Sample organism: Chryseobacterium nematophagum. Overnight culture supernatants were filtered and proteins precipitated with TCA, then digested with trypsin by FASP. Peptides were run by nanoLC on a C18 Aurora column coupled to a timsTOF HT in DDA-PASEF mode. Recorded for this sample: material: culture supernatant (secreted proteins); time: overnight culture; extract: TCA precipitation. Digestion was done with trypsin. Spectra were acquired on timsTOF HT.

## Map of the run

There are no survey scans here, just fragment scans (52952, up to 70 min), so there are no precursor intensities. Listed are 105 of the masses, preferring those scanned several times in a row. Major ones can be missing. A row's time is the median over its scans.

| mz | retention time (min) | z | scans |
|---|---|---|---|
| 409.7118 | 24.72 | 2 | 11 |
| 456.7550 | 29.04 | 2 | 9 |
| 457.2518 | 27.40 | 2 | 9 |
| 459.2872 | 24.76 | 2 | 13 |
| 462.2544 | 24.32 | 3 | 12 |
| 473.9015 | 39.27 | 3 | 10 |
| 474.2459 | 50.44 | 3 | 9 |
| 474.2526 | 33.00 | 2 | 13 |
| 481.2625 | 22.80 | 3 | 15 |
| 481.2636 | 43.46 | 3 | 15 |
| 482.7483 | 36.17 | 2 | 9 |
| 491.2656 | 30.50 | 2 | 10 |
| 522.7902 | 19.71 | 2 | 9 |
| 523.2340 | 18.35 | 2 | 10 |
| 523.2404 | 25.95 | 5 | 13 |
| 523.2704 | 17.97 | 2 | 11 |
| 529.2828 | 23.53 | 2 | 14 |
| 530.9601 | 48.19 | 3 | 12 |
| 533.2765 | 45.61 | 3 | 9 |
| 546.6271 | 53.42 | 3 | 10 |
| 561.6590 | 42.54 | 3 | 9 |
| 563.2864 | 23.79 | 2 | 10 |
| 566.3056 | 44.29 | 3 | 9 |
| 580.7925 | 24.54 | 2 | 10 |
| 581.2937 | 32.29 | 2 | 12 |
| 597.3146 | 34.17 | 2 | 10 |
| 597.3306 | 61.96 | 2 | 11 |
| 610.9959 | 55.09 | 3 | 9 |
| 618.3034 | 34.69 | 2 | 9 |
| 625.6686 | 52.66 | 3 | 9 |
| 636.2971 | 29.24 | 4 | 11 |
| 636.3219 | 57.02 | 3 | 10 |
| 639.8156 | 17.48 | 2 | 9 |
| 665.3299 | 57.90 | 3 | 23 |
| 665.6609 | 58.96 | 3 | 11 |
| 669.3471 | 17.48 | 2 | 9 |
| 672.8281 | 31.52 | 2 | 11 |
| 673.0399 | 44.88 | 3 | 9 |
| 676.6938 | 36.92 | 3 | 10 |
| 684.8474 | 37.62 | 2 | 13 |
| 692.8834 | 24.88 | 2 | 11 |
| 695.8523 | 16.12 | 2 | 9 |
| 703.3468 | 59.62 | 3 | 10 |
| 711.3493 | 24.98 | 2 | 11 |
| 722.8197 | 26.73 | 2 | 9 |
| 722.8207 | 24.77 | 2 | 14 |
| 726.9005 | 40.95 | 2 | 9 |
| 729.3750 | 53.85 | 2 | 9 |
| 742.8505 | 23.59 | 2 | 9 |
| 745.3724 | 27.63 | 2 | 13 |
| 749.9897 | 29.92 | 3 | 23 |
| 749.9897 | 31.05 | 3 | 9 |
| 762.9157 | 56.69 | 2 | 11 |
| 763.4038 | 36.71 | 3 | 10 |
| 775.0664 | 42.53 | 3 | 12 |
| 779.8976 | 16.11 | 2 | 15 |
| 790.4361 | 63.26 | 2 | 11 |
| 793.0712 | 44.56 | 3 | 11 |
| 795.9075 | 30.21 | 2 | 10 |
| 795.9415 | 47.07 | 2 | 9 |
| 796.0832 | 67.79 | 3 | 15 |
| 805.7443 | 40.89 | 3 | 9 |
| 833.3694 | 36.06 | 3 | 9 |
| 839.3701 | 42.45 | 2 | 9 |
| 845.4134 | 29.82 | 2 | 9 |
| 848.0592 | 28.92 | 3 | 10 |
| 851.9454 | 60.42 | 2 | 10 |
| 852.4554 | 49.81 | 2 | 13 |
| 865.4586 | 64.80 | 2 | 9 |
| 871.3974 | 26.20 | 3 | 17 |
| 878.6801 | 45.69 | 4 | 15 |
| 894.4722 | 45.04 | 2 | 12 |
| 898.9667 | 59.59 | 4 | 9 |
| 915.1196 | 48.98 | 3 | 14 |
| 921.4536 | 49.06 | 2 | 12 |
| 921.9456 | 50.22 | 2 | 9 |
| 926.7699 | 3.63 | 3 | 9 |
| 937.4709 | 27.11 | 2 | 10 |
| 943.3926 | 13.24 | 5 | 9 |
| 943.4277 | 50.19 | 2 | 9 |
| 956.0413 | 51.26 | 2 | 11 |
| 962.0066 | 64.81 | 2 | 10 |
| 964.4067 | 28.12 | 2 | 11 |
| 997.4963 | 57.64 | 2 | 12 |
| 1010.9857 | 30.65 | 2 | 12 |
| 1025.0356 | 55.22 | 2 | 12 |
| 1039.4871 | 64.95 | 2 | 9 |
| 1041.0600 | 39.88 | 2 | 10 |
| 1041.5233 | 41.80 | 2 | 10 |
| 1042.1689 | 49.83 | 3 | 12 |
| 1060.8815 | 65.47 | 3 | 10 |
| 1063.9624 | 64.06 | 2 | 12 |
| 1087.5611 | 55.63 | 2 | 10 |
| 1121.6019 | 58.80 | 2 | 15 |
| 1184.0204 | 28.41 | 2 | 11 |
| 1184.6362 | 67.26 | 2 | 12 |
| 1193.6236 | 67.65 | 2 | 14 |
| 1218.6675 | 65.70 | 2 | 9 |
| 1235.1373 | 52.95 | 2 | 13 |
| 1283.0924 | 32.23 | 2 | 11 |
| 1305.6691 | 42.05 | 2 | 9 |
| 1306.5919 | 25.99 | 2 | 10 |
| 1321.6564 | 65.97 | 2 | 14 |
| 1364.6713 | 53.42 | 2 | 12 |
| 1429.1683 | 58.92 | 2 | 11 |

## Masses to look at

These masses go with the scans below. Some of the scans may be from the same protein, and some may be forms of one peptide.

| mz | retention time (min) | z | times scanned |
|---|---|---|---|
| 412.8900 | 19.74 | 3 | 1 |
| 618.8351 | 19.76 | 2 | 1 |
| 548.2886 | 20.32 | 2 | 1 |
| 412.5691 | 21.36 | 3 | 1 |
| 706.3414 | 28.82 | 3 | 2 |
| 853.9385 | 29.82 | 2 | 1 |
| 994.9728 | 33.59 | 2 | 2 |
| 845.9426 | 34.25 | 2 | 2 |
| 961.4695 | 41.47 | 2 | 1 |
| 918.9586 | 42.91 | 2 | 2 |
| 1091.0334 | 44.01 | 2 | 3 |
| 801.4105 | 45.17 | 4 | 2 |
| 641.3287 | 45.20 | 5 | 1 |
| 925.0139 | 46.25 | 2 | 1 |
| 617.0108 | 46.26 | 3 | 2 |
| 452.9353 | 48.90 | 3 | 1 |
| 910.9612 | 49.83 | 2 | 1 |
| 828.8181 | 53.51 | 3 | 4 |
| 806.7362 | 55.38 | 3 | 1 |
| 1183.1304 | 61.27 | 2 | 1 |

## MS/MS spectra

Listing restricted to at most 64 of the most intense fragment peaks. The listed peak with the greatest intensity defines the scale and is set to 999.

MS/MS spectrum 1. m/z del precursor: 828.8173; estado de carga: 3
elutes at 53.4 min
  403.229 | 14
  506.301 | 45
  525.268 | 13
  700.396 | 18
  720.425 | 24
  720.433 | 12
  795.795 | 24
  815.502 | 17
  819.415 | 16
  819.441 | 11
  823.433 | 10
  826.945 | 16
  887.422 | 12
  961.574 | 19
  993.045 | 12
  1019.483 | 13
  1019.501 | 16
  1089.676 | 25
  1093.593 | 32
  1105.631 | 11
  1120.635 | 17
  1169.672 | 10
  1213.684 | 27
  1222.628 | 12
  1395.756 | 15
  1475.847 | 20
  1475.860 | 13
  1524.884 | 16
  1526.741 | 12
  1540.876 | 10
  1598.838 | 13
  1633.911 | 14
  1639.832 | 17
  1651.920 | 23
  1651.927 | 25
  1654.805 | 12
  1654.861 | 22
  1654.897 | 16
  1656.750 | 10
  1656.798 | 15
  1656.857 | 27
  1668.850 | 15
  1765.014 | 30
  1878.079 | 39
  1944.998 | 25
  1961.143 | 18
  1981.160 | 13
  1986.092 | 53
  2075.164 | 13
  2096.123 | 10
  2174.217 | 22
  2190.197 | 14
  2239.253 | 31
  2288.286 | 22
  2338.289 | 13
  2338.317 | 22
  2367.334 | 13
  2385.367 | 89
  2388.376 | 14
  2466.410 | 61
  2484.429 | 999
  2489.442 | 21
Peptide call: VPIGIRFPELASDKQLLTPYVK, confident, 99%
From: Class A beta-lactamase-related serine hydrolase (D1632_04135, A0A3M7LGF2)
Fragment annotation: 506.30 y4, 720.43 y6, 961.57 y8, 1089.68 y9, 1475.85 y13, 2288.29 y20, 2385.37 y21, 795.80 y21+++, 1395.76 b13, 1651.92 b15, 1765.01 b16, 1878.08 b17, 2239.25 b20, 2338.32 b21, 1169.67 b21++, 815.50 y7-H2O, 2367.33 y21-H2O, 1105.63 b10-NH3, 1633.91 b15-H2O, 1961.14 b18-H2O, 2484.43 p

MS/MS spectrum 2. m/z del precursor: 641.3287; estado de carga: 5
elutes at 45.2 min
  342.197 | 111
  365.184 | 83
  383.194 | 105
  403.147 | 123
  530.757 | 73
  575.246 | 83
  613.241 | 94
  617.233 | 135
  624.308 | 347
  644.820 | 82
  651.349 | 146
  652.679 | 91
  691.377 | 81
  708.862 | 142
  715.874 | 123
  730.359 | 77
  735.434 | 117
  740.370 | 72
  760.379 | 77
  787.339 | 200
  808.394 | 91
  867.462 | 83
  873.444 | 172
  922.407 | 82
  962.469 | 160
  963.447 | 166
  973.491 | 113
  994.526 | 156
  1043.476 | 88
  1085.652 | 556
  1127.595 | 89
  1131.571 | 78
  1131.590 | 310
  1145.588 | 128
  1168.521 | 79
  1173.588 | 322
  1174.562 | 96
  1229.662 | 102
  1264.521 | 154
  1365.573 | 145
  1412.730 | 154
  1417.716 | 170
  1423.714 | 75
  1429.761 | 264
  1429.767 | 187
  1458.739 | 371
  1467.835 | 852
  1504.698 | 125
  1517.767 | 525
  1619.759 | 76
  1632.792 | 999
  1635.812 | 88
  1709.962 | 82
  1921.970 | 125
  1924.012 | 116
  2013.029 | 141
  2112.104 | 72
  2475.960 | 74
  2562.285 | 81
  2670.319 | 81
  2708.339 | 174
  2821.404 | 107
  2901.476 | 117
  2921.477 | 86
Peptide call: IGNPLDETNHVGPLIDTDAVHQYEEAVKK, fairly confident, 90%
From: aldehyde dehydrogenase (NAD(+)) (D1631_10625, A0A3M7TFJ5)
Fragment annotation: 994.53 y8, 1131.57 y9, 651.35 y11++, 708.86 y12++, 1517.77 y13, 1632.79 y14, 873.44 y15++, 652.68 y17+++, 2013.03 y18, 2112.10 y19, 2708.34 y24, 2821.40 y25, 973.49 y26+++, 624.31 b12++, 808.39 y14-NH3++, 1173.59 y21-NH3++, 365.18 b4-NH3, 403.15 internal-DTDA

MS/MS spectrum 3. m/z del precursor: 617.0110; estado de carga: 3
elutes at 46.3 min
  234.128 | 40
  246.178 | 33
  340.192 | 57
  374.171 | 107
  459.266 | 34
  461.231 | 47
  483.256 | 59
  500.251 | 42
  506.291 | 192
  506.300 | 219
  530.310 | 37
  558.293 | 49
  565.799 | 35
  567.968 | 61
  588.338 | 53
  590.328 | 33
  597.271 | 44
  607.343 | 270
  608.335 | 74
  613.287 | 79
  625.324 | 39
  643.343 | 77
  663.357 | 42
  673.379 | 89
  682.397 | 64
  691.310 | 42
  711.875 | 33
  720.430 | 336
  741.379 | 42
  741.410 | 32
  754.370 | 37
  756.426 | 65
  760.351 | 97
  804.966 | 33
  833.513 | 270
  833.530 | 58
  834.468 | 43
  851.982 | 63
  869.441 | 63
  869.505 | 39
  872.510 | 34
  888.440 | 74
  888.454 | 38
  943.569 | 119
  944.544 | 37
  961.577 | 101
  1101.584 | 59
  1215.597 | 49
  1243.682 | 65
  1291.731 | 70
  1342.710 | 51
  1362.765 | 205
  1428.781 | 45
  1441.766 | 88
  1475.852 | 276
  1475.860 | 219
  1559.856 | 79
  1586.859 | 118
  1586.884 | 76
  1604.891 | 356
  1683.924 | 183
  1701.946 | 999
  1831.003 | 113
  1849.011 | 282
Compared with scan 1, the neutral mass is about 635.42 Da lighter. The peaks in common include scan 1's y4, y6, y8 and y13. Moved by the same mass: that scan's b13 to 760.35 (b7 here).
Peptide call: FPELASDKQLLTPYVK, confident, 99%
From: Class A beta-lactamase-related serine hydrolase (D1632_04135, A0A3M7LGF2)
Fragment annotation: 246.18 y2, 506.30 y4, 607.34 y5, 720.43 y6, 833.51 y7, 961.58 y8, 1291.73 y11, 1362.77 y12, 1475.85 y13, 1604.89 y14, 1701.95 y15, 374.17 b3, 558.29 b5, 760.35 b7, 888.44 b8, 943.57 y8-H2O, 944.54 y8-NH3, 673.38 y12-NH3++, 1586.88 y14-H2O, 1683.92 y15-H2O, 663.36 b12-H2O++, 1849.01 p, 613.29 internal-PELASD

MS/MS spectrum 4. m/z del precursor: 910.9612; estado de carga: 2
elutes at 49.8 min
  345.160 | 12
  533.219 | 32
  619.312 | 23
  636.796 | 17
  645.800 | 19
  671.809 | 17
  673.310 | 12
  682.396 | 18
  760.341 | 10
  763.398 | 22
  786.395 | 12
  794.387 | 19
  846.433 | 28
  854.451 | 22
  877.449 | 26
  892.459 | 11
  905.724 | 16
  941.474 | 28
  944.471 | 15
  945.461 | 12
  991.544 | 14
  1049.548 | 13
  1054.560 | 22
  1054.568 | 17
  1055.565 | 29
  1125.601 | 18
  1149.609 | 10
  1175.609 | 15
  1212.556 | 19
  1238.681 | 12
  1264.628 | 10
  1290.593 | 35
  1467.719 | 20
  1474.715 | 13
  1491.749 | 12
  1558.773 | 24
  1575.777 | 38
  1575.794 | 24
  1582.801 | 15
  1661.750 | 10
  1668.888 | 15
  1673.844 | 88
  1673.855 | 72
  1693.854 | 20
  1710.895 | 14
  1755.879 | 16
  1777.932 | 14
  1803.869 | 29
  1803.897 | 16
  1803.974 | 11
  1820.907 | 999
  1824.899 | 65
Peptide call: FPQC(+57.02)INALNMTALEAK, fairly confident, 90%
From: Class A beta-lactamase-related serine hydrolase (D1632_04135, A0A3M7LGF2)
Fragment annotation: 763.40 y7, 877.45 y8, 1175.61 y11, 1673.84 y15, 533.22 b4, 760.34 b6, 944.47 b8, 1290.59 b11, 1474.72 b13, 1558.77 y14-H2O, 1820.91 p

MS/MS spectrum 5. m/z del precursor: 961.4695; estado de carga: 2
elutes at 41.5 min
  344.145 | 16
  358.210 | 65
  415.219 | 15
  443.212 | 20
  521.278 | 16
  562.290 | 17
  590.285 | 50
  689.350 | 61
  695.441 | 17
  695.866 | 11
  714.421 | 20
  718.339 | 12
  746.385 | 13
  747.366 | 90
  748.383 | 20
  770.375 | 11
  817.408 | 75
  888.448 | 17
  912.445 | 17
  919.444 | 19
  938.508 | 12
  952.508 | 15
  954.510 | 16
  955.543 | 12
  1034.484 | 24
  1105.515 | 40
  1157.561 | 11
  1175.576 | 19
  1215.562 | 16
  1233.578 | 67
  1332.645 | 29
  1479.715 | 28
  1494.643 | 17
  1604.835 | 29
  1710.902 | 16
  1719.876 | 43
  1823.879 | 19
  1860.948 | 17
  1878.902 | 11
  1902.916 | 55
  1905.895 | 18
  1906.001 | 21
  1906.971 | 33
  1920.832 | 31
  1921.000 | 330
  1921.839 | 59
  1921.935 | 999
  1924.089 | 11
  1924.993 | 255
Peptide call: LDDVFVQADTAPEYPGGK, confident, 99%
From: TonB C-terminal domain-containing protein (D1632_02500, A0A3M7LFH1)
Fragment annotation: 358.21 y4, 521.28 y5, 747.37 y7, 919.44 y9, 1034.48 y10, 1105.52 y11, 1233.58 y12, 1332.65 y13, 1479.72 y14, 344.15 b3, 443.21 b4, 590.29 b5, 689.35 b6, 817.41 b7, 888.45 b8, 1175.58 b11, 1215.56 y12-H2O, 1157.56 b11-H2O, 415.22 a4, 562.29 a5

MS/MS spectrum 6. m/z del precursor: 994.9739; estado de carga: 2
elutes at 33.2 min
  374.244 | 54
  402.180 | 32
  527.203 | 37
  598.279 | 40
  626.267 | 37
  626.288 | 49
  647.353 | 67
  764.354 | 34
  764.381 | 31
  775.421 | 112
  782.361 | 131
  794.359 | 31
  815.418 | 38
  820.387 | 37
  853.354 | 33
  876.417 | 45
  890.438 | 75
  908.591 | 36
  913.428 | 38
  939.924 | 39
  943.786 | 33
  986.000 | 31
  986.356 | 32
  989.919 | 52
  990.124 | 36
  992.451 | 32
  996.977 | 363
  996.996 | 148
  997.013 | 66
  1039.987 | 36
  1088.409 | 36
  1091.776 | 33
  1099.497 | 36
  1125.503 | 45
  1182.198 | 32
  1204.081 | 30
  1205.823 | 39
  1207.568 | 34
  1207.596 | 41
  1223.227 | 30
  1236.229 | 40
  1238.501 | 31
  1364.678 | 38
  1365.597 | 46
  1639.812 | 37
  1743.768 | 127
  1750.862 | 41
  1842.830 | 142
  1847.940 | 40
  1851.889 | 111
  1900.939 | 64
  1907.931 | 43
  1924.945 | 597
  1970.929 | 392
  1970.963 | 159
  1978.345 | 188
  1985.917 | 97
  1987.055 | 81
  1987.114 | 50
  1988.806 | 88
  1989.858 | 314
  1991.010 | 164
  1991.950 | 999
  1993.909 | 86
Peptide call: unassigned

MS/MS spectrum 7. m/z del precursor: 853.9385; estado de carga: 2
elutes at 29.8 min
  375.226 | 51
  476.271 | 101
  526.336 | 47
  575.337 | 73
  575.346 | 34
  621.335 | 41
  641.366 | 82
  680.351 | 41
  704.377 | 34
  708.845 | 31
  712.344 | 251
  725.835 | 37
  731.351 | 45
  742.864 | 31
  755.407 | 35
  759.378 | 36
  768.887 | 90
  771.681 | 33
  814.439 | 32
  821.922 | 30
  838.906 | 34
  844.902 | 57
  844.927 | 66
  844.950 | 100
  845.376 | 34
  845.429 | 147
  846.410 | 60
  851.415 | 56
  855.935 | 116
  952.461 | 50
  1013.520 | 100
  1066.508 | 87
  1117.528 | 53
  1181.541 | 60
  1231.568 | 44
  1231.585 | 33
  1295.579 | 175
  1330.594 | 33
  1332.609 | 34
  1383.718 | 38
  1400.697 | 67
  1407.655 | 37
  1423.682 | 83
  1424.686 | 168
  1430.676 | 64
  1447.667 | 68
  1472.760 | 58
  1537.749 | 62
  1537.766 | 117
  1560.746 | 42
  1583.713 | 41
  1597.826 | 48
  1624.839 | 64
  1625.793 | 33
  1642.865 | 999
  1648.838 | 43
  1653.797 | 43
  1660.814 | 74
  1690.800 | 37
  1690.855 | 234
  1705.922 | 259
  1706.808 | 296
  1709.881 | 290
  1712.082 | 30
Peptide call: GLIKNDNTM(+15.99)EVTDLK, confident, 99%
From: Class A beta-lactamase-related serine hydrolase (D1632_04135, A0A3M7LGF2)
Fragment annotation: 375.23 y3, 476.27 y4, 575.34 y5, 704.38 y6, 851.42 y7, 952.46 y8, 1066.51 y9, 1181.54 y10, 1295.58 y11, 1423.68 y12, 712.34 y12++, 768.89 y13++, 526.34 b5, 641.37 b6, 755.41 b7, 1231.59 b11, 1447.67 b13, 1560.75 b14, 1472.76 y13-CH4SO, 844.93 p-H2O++, 845.43 p-NH3++

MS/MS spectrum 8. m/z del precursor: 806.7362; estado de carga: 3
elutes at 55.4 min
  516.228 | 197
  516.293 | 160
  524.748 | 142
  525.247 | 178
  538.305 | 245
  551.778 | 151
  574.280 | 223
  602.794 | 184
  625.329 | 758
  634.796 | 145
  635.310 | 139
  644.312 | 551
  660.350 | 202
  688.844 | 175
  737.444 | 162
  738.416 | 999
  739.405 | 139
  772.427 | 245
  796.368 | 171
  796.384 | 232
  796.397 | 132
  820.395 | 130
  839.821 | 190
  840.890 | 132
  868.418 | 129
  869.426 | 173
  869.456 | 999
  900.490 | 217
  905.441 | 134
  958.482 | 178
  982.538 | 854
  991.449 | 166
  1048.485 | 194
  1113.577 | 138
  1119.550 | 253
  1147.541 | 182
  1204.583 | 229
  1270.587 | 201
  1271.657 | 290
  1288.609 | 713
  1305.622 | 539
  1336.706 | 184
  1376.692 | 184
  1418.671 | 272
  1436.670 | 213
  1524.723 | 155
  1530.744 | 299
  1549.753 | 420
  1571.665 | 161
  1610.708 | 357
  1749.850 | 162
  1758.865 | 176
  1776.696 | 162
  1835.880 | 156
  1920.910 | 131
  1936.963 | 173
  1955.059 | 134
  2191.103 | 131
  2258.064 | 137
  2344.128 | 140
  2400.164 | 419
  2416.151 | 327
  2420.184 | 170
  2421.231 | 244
Peptide call: NASPHIAEGNGVGTMLMLSSYIR, confident, 99%
From: Class A beta-lactamase-related serine hydrolase (D1632_04135, A0A3M7LGF2)
Fragment annotation: 538.31 y4, 625.33 y5, 738.42 y6, 869.46 y7, 982.54 y8, 1113.58 y9, 1271.66 y11, 820.40 b8, 991.45 b10, 1048.49 b11, 524.75 b11++, 1147.54 b12, 574.28 b12++, 1204.58 b13, 602.79 b13++, 1305.62 b14, 1436.67 b15, 1549.75 b16, 840.89 b17++, 516.23 b11-NH3++, 1288.61 b14-NH3, 644.31 b14-H2O++, 1418.67 b15-H2O, 1119.55 a12, 525.25 b11++ M+1

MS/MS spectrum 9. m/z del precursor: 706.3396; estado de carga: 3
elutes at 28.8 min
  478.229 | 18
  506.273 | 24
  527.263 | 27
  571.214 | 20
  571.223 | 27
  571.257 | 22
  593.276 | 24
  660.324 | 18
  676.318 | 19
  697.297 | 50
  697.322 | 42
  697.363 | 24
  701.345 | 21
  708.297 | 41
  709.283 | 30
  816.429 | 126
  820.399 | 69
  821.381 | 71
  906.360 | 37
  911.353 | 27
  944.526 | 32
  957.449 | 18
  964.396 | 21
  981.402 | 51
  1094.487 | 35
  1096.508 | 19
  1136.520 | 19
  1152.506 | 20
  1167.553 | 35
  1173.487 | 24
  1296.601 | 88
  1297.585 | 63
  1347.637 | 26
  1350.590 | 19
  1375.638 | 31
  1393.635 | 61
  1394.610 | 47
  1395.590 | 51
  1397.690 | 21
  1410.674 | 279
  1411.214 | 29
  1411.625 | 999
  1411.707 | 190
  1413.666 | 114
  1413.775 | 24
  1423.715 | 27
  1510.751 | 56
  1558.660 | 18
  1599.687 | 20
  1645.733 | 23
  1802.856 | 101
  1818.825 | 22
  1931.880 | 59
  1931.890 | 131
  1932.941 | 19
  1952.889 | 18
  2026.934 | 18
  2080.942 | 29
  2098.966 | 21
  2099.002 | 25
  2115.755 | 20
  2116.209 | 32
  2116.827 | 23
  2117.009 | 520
Peptide call: GKEYESGC(+57.02)YVKPC(+57.02)IAEVK, confident, 99%
From: aldehyde dehydrogenase (NAD(+)) (D1631_10625, A0A3M7TFJ5)
Fragment annotation: 816.43 y7, 944.53 y8, 1423.72 y12, 1510.75 y13, 820.40 y14++, 1802.86 y15, 1931.89 y16, 478.23 b4, 911.35 b8, 1173.49 b10, 1558.66 b13, 957.45 y16-H2O++, 1952.89 b17-H2O, 2117.01 p

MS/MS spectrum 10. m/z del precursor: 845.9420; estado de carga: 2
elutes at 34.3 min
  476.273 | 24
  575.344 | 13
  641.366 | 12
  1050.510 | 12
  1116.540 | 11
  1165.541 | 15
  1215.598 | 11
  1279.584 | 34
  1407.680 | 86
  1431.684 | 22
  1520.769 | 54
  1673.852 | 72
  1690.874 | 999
Relative to scan 7, the neutral mass is about 15.99 Da lighter. Shared peaks include that scan's b6, y4 and y5. Moved by the same mass: that scan's b11 to 1215.60, b13 to 1431.68, y9 to 1050.51, y10 to 1165.54, y11 to 1279.58.
Peptide call: GLIKNDNTMEVTDLK, confident, 99%
From: Class A beta-lactamase-related serine hydrolase (D1632_04135, A0A3M7LGF2)
Fragment annotation: 476.27 y4, 575.34 y5, 1050.51 y9, 1165.54 y10, 1279.58 y11, 1407.68 y12, 1520.77 y13, 641.37 b6, 1116.54 b10, 1215.60 b11, 1431.68 b13, 1690.87 p

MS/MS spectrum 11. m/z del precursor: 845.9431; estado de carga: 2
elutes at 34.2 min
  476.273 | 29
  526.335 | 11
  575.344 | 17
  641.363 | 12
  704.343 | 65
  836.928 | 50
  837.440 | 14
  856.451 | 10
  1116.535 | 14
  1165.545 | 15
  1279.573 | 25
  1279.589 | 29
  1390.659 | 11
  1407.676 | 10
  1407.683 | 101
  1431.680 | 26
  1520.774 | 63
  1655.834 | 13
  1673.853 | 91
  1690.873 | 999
Same precursor as scan 10 and at about the same time. The peaks in common include that scan's b10, b13, y4, y5, y10, y11, y12 and y13.
Peptide call: GLIKNDNTMEVTDLK, confident, 99%
From: Class A beta-lactamase-related serine hydrolase (D1632_04135, A0A3M7LGF2)
Fragment annotation: 476.27 y4, 575.34 y5, 1165.55 y10, 1279.59 y11, 1407.68 y12, 704.34 y12++, 1520.77 y13, 526.34 b5, 641.36 b6, 856.45 b8, 1116.54 b10, 1431.68 b13, 1390.66 y12-NH3, 836.93 p-H2O++, 1690.87 p

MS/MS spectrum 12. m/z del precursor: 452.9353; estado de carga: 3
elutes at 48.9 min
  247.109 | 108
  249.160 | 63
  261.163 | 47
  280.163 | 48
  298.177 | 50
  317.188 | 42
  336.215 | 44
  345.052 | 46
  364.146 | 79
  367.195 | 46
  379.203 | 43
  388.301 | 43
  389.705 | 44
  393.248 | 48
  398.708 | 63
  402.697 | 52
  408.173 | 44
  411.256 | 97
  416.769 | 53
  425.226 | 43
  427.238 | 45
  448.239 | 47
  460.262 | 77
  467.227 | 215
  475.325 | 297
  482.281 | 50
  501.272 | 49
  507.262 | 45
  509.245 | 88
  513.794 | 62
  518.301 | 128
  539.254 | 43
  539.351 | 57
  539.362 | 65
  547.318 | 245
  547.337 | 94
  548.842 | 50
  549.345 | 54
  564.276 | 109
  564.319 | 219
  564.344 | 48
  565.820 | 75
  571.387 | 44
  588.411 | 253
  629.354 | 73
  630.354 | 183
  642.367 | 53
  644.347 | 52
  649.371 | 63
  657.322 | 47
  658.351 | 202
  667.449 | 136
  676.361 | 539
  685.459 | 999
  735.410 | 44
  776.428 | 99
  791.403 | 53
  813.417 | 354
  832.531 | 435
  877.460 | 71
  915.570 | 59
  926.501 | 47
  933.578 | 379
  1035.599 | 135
Peptide call: FLYTFPLSLKK, confident, 99%
From: TonB C-terminal domain-containing protein (D1632_02500, A0A3M7LFH1)
Fragment annotation: 475.33 y4, 588.41 y5, 685.46 y6, 832.53 y7, 416.77 y7++, 933.58 y8, 261.16 b2, 571.39 y5-NH3, 667.45 y6-H2O, 915.57 y8-H2O, 507.26 b4-H2O, 298.18 internal-PLS

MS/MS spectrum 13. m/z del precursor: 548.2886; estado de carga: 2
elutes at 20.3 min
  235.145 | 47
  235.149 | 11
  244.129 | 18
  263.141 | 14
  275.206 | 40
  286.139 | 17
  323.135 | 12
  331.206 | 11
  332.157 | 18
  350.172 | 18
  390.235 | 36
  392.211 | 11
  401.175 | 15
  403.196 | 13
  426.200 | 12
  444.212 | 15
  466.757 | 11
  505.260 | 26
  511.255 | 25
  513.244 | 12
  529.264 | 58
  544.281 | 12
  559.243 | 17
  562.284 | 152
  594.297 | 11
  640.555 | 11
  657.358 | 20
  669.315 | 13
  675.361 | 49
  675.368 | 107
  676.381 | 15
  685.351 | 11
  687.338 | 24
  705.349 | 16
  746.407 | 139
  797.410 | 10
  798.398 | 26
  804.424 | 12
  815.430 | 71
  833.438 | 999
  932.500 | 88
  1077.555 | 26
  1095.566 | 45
Peptide call: YVSALGDDKK, confident, 99%
From: TonB C-terminal domain-containing protein (D1632_02500, A0A3M7LFH1)
Fragment annotation: 275.21 y2, 390.24 y3, 505.26 y4, 562.28 y5, 675.37 y6, 746.41 y7, 833.44 y8, 932.50 y9, 466.76 y9++, 263.14 b2, 350.17 b3, 657.36 y6-H2O, 815.43 y8-H2O, 332.16 b3-H2O, 403.20 b4-H2O, 235.15 a2, 1095.57 p, 244.13 internal-DK, 286.14 internal-LGD

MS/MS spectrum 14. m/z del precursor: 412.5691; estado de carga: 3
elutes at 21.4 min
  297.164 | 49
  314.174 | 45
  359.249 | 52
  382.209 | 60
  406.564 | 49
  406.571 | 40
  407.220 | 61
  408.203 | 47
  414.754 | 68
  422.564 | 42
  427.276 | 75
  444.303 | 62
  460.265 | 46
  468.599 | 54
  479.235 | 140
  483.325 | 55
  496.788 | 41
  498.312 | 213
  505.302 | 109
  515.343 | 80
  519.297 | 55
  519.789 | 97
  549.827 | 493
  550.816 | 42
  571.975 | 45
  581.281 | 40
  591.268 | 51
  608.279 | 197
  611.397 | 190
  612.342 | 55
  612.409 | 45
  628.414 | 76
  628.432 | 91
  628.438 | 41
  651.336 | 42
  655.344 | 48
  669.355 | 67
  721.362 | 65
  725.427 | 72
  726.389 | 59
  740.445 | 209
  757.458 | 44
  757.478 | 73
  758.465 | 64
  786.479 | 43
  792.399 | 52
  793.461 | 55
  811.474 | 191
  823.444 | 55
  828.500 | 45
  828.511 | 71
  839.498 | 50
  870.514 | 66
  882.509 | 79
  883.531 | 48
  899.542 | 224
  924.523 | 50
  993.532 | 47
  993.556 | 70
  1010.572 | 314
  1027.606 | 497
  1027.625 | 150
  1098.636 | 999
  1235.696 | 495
Peptide call: HAQAAELAIRR, confident, 99%
From: TonB C-terminal domain-containing protein (D1632_02500, A0A3M7LFH1)
Fragment annotation: 444.30 y3, 515.34 y4, 628.43 y5, 757.46 y6, 828.50 y7, 414.75 y7++, 899.54 y8, 1027.61 y9, 1098.64 y10, 549.83 y10++, 408.20 b4, 479.24 b5, 608.28 b6, 721.36 b7, 792.40 b8, 427.28 y3-NH3, 498.31 y4-NH3, 611.40 y5-NH3, 740.45 y6-NH3, 811.47 y7-NH3, 882.51 y8-NH3, 1010.57 y9-NH3, 505.30 y9-H2O++, 406.56 p-H2O+++, 1235.70 p

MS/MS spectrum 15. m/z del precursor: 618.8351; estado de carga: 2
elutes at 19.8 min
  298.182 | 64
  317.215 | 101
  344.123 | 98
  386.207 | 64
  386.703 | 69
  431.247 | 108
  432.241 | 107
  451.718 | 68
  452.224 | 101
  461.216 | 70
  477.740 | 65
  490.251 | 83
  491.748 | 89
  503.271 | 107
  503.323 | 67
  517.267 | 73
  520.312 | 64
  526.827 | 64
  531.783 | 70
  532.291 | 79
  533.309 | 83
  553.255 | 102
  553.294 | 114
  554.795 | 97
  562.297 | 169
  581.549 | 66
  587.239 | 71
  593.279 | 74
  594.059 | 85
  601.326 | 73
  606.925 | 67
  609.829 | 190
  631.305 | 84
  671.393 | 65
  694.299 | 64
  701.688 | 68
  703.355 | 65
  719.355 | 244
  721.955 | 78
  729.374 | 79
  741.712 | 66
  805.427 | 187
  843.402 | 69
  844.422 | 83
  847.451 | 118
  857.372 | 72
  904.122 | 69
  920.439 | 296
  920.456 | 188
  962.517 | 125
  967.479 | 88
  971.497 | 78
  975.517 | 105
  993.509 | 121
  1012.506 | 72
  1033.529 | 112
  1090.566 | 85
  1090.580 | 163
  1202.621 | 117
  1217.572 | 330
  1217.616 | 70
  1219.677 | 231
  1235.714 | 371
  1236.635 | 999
Peptide call: LREYKDDLGK, confident, 98%
From: aldehyde dehydrogenase (NAD(+)) (D1631_10625, A0A3M7TFJ5)
Fragment annotation: 317.22 y3, 432.24 y4, 967.48 y8, 562.30 b4, 805.43 b6, 920.44 b7, 1033.53 b8, 517.27 b8++, 1090.57 b9, 553.29 y9-H2O++, 451.72 b7-H2O++, 609.83 p-H2O++

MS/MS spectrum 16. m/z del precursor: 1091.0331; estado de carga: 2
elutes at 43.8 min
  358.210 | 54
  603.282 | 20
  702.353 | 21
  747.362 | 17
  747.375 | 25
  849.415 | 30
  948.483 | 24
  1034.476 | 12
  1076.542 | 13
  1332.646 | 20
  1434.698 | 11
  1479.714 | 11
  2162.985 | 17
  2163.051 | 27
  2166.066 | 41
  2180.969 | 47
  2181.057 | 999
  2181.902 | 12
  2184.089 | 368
Against scan 5, the neutral mass is about 259.13 Da heavier. Shared peaks include scan 5's y4, y7, y10, y13 and y14. Moved by the same mass: scan 5's b3 to 603.28 (b5 here), b4 to 702.35 (b6 here), b5 to 849.42 (b7 here), b6 to 948.48 (b8 here), b7 to 1076.54 (b9 here).
Peptide call: MKLDDVFVQADTAPEYPGGK, fairly confident, 90%
From: TonB C-terminal domain-containing protein (D1632_02500, A0A3M7LFH1)
Fragment annotation: 358.21 y4, 747.36 y7, 1034.48 y10, 1332.65 y13, 1479.71 y14, 603.28 b5, 702.35 b6, 849.42 b7, 948.48 b8, 1076.54 b9, 1434.70 b13, 2181.06 p

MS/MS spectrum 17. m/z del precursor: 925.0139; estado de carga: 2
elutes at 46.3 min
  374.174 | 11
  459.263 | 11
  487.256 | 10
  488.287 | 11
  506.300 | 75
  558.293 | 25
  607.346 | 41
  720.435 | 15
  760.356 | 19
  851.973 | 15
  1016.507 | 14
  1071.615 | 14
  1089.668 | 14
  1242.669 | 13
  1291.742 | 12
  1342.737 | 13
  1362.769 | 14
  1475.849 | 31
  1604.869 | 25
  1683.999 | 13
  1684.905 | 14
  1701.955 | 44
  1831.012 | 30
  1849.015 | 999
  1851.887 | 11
Same neutral mass as scan 3, at another charge and at about the same time. The peaks in common include that scan's y4, y5, y6, y11, y12, y13, y14 and y15.
Peptide call: FPELASDKQLLTPYVK, confident, 99%
From: Class A beta-lactamase-related serine hydrolase (D1632_04135, A0A3M7LGF2)
Fragment annotation: 506.30 y4, 607.35 y5, 720.44 y6, 1089.67 y9, 1291.74 y11, 1362.77 y12, 1475.85 y13, 1604.87 y14, 1701.96 y15, 374.17 b3, 487.26 b4, 558.29 b5, 760.36 b7, 1016.51 b9, 1242.67 b11, 851.97 b15++, 488.29 y4-H2O, 1684.91 b15-H2O, 459.26 a4, 1849.02 p

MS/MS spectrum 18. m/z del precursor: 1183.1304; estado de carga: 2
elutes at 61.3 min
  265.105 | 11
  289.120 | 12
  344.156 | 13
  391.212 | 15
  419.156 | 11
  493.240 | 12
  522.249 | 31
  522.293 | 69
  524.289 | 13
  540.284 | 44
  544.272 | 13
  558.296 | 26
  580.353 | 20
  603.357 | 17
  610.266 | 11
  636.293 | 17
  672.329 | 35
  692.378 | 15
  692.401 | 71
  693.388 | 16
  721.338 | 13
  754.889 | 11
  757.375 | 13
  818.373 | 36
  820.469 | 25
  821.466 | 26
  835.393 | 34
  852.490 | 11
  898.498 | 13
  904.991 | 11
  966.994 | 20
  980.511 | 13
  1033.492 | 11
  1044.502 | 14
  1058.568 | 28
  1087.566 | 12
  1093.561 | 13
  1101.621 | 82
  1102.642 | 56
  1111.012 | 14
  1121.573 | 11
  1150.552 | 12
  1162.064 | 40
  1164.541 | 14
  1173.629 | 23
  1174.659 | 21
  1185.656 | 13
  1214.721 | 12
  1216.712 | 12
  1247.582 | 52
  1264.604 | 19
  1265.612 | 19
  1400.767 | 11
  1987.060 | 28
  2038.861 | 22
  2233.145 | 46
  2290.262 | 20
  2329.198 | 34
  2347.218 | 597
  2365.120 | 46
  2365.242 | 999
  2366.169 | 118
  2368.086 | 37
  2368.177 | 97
Peptide call: QTNTINYTTNLPLAQGIKFDL, fairly confident, 90%
From: aldehyde dehydrogenase (NAD(+)) (D1631_10625, A0A3M7TFJ5)
Fragment annotation: 522.29 y4, 692.40 y6, 820.47 y7, 1101.62 y10, 1214.72 y11, 344.16 b3, 558.30 b5, 672.33 b6, 835.39 b7, 1264.60 b11, 540.28 b5-H2O, 818.37 b7-NH3, 1247.58 b11-NH3, 2365.24 p, 821.47 y7 M+1, 1265.61 b11 M+1

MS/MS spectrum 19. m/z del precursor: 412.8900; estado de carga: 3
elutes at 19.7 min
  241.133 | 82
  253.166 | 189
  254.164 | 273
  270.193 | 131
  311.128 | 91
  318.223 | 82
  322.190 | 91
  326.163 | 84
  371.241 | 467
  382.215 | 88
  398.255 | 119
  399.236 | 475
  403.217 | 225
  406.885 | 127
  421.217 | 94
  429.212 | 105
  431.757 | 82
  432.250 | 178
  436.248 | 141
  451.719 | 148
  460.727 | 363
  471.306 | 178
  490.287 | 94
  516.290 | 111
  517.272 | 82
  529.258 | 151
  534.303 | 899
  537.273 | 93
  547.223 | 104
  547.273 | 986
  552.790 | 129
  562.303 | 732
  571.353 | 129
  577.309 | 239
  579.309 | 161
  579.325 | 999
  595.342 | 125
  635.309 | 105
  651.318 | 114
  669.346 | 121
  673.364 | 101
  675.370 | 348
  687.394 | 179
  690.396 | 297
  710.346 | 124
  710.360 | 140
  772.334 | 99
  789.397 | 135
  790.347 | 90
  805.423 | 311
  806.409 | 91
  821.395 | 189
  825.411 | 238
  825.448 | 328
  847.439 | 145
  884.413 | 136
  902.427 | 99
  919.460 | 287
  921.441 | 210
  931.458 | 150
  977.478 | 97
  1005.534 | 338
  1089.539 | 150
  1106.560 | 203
The same neutral mass as scan 15, in a different charge state and at about the same time. Recurring here: scan 15's b4, b6, b8++ and y4.
Peptide call: LREYKDDLGK, confident, 99%
From: aldehyde dehydrogenase (NAD(+)) (D1631_10625, A0A3M7TFJ5)
Fragment annotation: 432.25 y4, 547.27 y5, 675.37 y6, 270.19 b2, 399.24 b3, 562.30 b4, 690.40 b5, 805.42 b6, 403.22 b6++, 460.73 b7++, 517.27 b8++, 529.26 y5-H2O, 1106.56 y9-NH3, 253.17 b2-NH3, 673.36 b5-NH3, 451.72 b7-H2O++, 537.27 b9-NH3++, 371.24 a3, 534.30 a4, 406.89 p-H2O+++, 577.31 internal-REYK

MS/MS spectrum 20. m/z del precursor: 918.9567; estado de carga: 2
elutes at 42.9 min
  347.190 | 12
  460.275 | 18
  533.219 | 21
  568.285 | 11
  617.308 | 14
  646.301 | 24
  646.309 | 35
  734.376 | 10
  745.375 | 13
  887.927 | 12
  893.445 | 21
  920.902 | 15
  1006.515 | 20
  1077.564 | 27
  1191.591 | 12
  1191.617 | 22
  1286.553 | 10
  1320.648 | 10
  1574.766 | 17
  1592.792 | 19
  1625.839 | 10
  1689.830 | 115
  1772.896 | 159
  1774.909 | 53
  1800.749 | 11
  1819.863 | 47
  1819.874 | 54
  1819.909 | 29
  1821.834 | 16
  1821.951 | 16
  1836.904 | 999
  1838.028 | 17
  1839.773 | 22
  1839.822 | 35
Compared with scan 4, the neutral mass is about 15.99 Da heavier. The peaks in common include scan 4's b4. Shifted by that mass: that scan's y8 to 893.45, y11 to 1191.59, y15 to 1689.83.
Peptide call: FPQC(+57.02)INALNM(+15.99)TALEAK, confident, 99%
From: Class A beta-lactamase-related serine hydrolase (D1632_04135, A0A3M7LGF2)
Fragment annotation: 347.19 y3, 460.28 y4, 893.45 y8, 1006.52 y9, 1077.56 y10, 1191.59 y11, 1592.79 y14, 1689.83 y15, 533.22 b4, 646.30 b5, 1574.77 y14-H2O, 1625.84 y15-CH4SO, 1836.90 p

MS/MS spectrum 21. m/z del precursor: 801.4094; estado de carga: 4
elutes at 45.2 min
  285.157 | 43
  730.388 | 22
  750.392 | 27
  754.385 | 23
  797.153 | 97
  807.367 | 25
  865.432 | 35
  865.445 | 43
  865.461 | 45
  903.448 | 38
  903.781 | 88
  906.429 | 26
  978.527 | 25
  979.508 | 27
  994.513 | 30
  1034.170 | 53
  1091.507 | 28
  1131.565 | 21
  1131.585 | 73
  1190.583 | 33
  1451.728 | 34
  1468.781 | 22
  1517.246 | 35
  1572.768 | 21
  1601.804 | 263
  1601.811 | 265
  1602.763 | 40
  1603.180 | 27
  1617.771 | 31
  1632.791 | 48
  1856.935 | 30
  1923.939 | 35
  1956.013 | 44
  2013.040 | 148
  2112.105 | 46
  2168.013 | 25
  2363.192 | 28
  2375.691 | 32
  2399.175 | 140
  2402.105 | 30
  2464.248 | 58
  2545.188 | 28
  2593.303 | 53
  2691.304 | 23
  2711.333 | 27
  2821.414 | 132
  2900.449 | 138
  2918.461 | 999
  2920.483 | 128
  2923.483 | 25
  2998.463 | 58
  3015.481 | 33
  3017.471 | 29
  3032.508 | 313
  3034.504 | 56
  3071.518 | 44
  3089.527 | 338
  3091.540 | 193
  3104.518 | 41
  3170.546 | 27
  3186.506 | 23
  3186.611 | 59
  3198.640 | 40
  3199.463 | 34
Same neutral mass as scan 2, in a different charge state and at about the same time. Recurring here: that scan's y9, y14, y18, y19 and y25.
Peptide call: IGNPLDETNHVGPLIDTDAVHQYEEAVKK, confident, 99%
From: aldehyde dehydrogenase (NAD(+)) (D1631_10625, A0A3M7TFJ5)
Fragment annotation: 1131.59 y9, 1632.79 y14, 1956.01 y17, 2013.04 y18, 2112.11 y19, 750.39 y20+++, 2363.19 y21, 2464.25 y22, 2593.30 y23, 903.45 y24+++, 2821.41 y25, 2918.46 y26, 3032.51 y27, 3089.53 y28, 285.16 b3, 1091.51 b10, 1190.58 b11, 2691.30 y24-NH3, 2900.45 y26-H2O, 3015.48 y27-NH3, 3071.52 y28-H2O, 797.15 p-NH3++++, 1601.81 p++, 903.78 y24+++ M+1

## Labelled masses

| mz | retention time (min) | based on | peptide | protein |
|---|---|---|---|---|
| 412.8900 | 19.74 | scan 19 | LREYKDDLGK | aldehyde dehydrogenase (NAD(+)) (A0A3M7TFJ5) |
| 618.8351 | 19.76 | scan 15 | LREYKDDLGK | aldehyde dehydrogenase (NAD(+)) (A0A3M7TFJ5) |
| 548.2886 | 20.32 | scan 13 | YVSALGDDKK | TonB C-terminal domain-containing protein (A0A3M7LFH1) |
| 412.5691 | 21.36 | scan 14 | HAQAAELAIRR | TonB C-terminal domain-containing protein (A0A3M7LFH1) |
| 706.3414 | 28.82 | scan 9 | GKEYESGC(+57.02)YVKPC(+57.02)IAEVK | aldehyde dehydrogenase (NAD(+)) (A0A3M7TFJ5) |
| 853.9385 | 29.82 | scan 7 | GLIKNDNTM(+15.99)EVTDLK | Class A beta-lactamase-related serine hydrolase (A0A3M7LGF2) |
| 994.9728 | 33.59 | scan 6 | unknown | - |
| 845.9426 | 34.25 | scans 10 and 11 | GLIKNDNTMEVTDLK | Class A beta-lactamase-related serine hydrolase (A0A3M7LGF2) |
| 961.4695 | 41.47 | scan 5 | LDDVFVQADTAPEYPGGK | TonB C-terminal domain-containing protein (A0A3M7LFH1) |
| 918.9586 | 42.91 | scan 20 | FPQC(+57.02)INALNM(+15.99)TALEAK | Class A beta-lactamase-related serine hydrolase (A0A3M7LGF2) |
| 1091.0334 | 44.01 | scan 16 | MKLDDVFVQADTAPEYPGGK | TonB C-terminal domain-containing protein (A0A3M7LFH1) |
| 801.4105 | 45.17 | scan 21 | IGNPLDETNHVGPLIDTDAVHQYEEAVKK | aldehyde dehydrogenase (NAD(+)) (A0A3M7TFJ5) |
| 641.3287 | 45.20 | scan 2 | IGNPLDETNHVGPLIDTDAVHQYEEAVKK | aldehyde dehydrogenase (NAD(+)) (A0A3M7TFJ5) |
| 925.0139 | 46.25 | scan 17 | FPELASDKQLLTPYVK | Class A beta-lactamase-related serine hydrolase (A0A3M7LGF2) |
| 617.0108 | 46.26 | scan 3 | FPELASDKQLLTPYVK | Class A beta-lactamase-related serine hydrolase (A0A3M7LGF2) |
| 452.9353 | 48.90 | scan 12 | FLYTFPLSLKK | TonB C-terminal domain-containing protein (A0A3M7LFH1) |
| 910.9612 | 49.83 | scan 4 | FPQC(+57.02)INALNMTALEAK | Class A beta-lactamase-related serine hydrolase (A0A3M7LGF2) |
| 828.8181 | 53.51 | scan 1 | VPIGIRFPELASDKQLLTPYVK | Class A beta-lactamase-related serine hydrolase (A0A3M7LGF2) |
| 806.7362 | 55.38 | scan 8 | NASPHIAEGNGVGTMLMLSSYIR | Class A beta-lactamase-related serine hydrolase (A0A3M7LGF2) |
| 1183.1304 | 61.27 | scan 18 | QTNTINYTTNLPLAQGIKFDL | aldehyde dehydrogenase (NAD(+)) (A0A3M7TFJ5) |

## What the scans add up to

- Scans 1, 3, 4, 7, 8, 10, 11, 17 and 20: 5 peptides of Class A beta-lactamase-related serine hydrolase (D1632_04135, A0A3M7LGF2). These scans cover residues 245-304 and 387-402 of its 407 residues.
- Scans 2, 9, 15, 18, 19 and 21: 4 peptides of aldehyde dehydrogenase (NAD(+)) (D1631_10625, A0A3M7TFJ5). These scans cover residues 94-103, 332-360, 377-394 and 496-516 of its 516 residues.
- Scans 5, 12, 13, 14 and 16: 5 peptides of TonB C-terminal domain-containing protein (D1632_02500, A0A3M7LFH1). These scans cover residues 33-52, 89-109 and 126-136 of its 137 residues.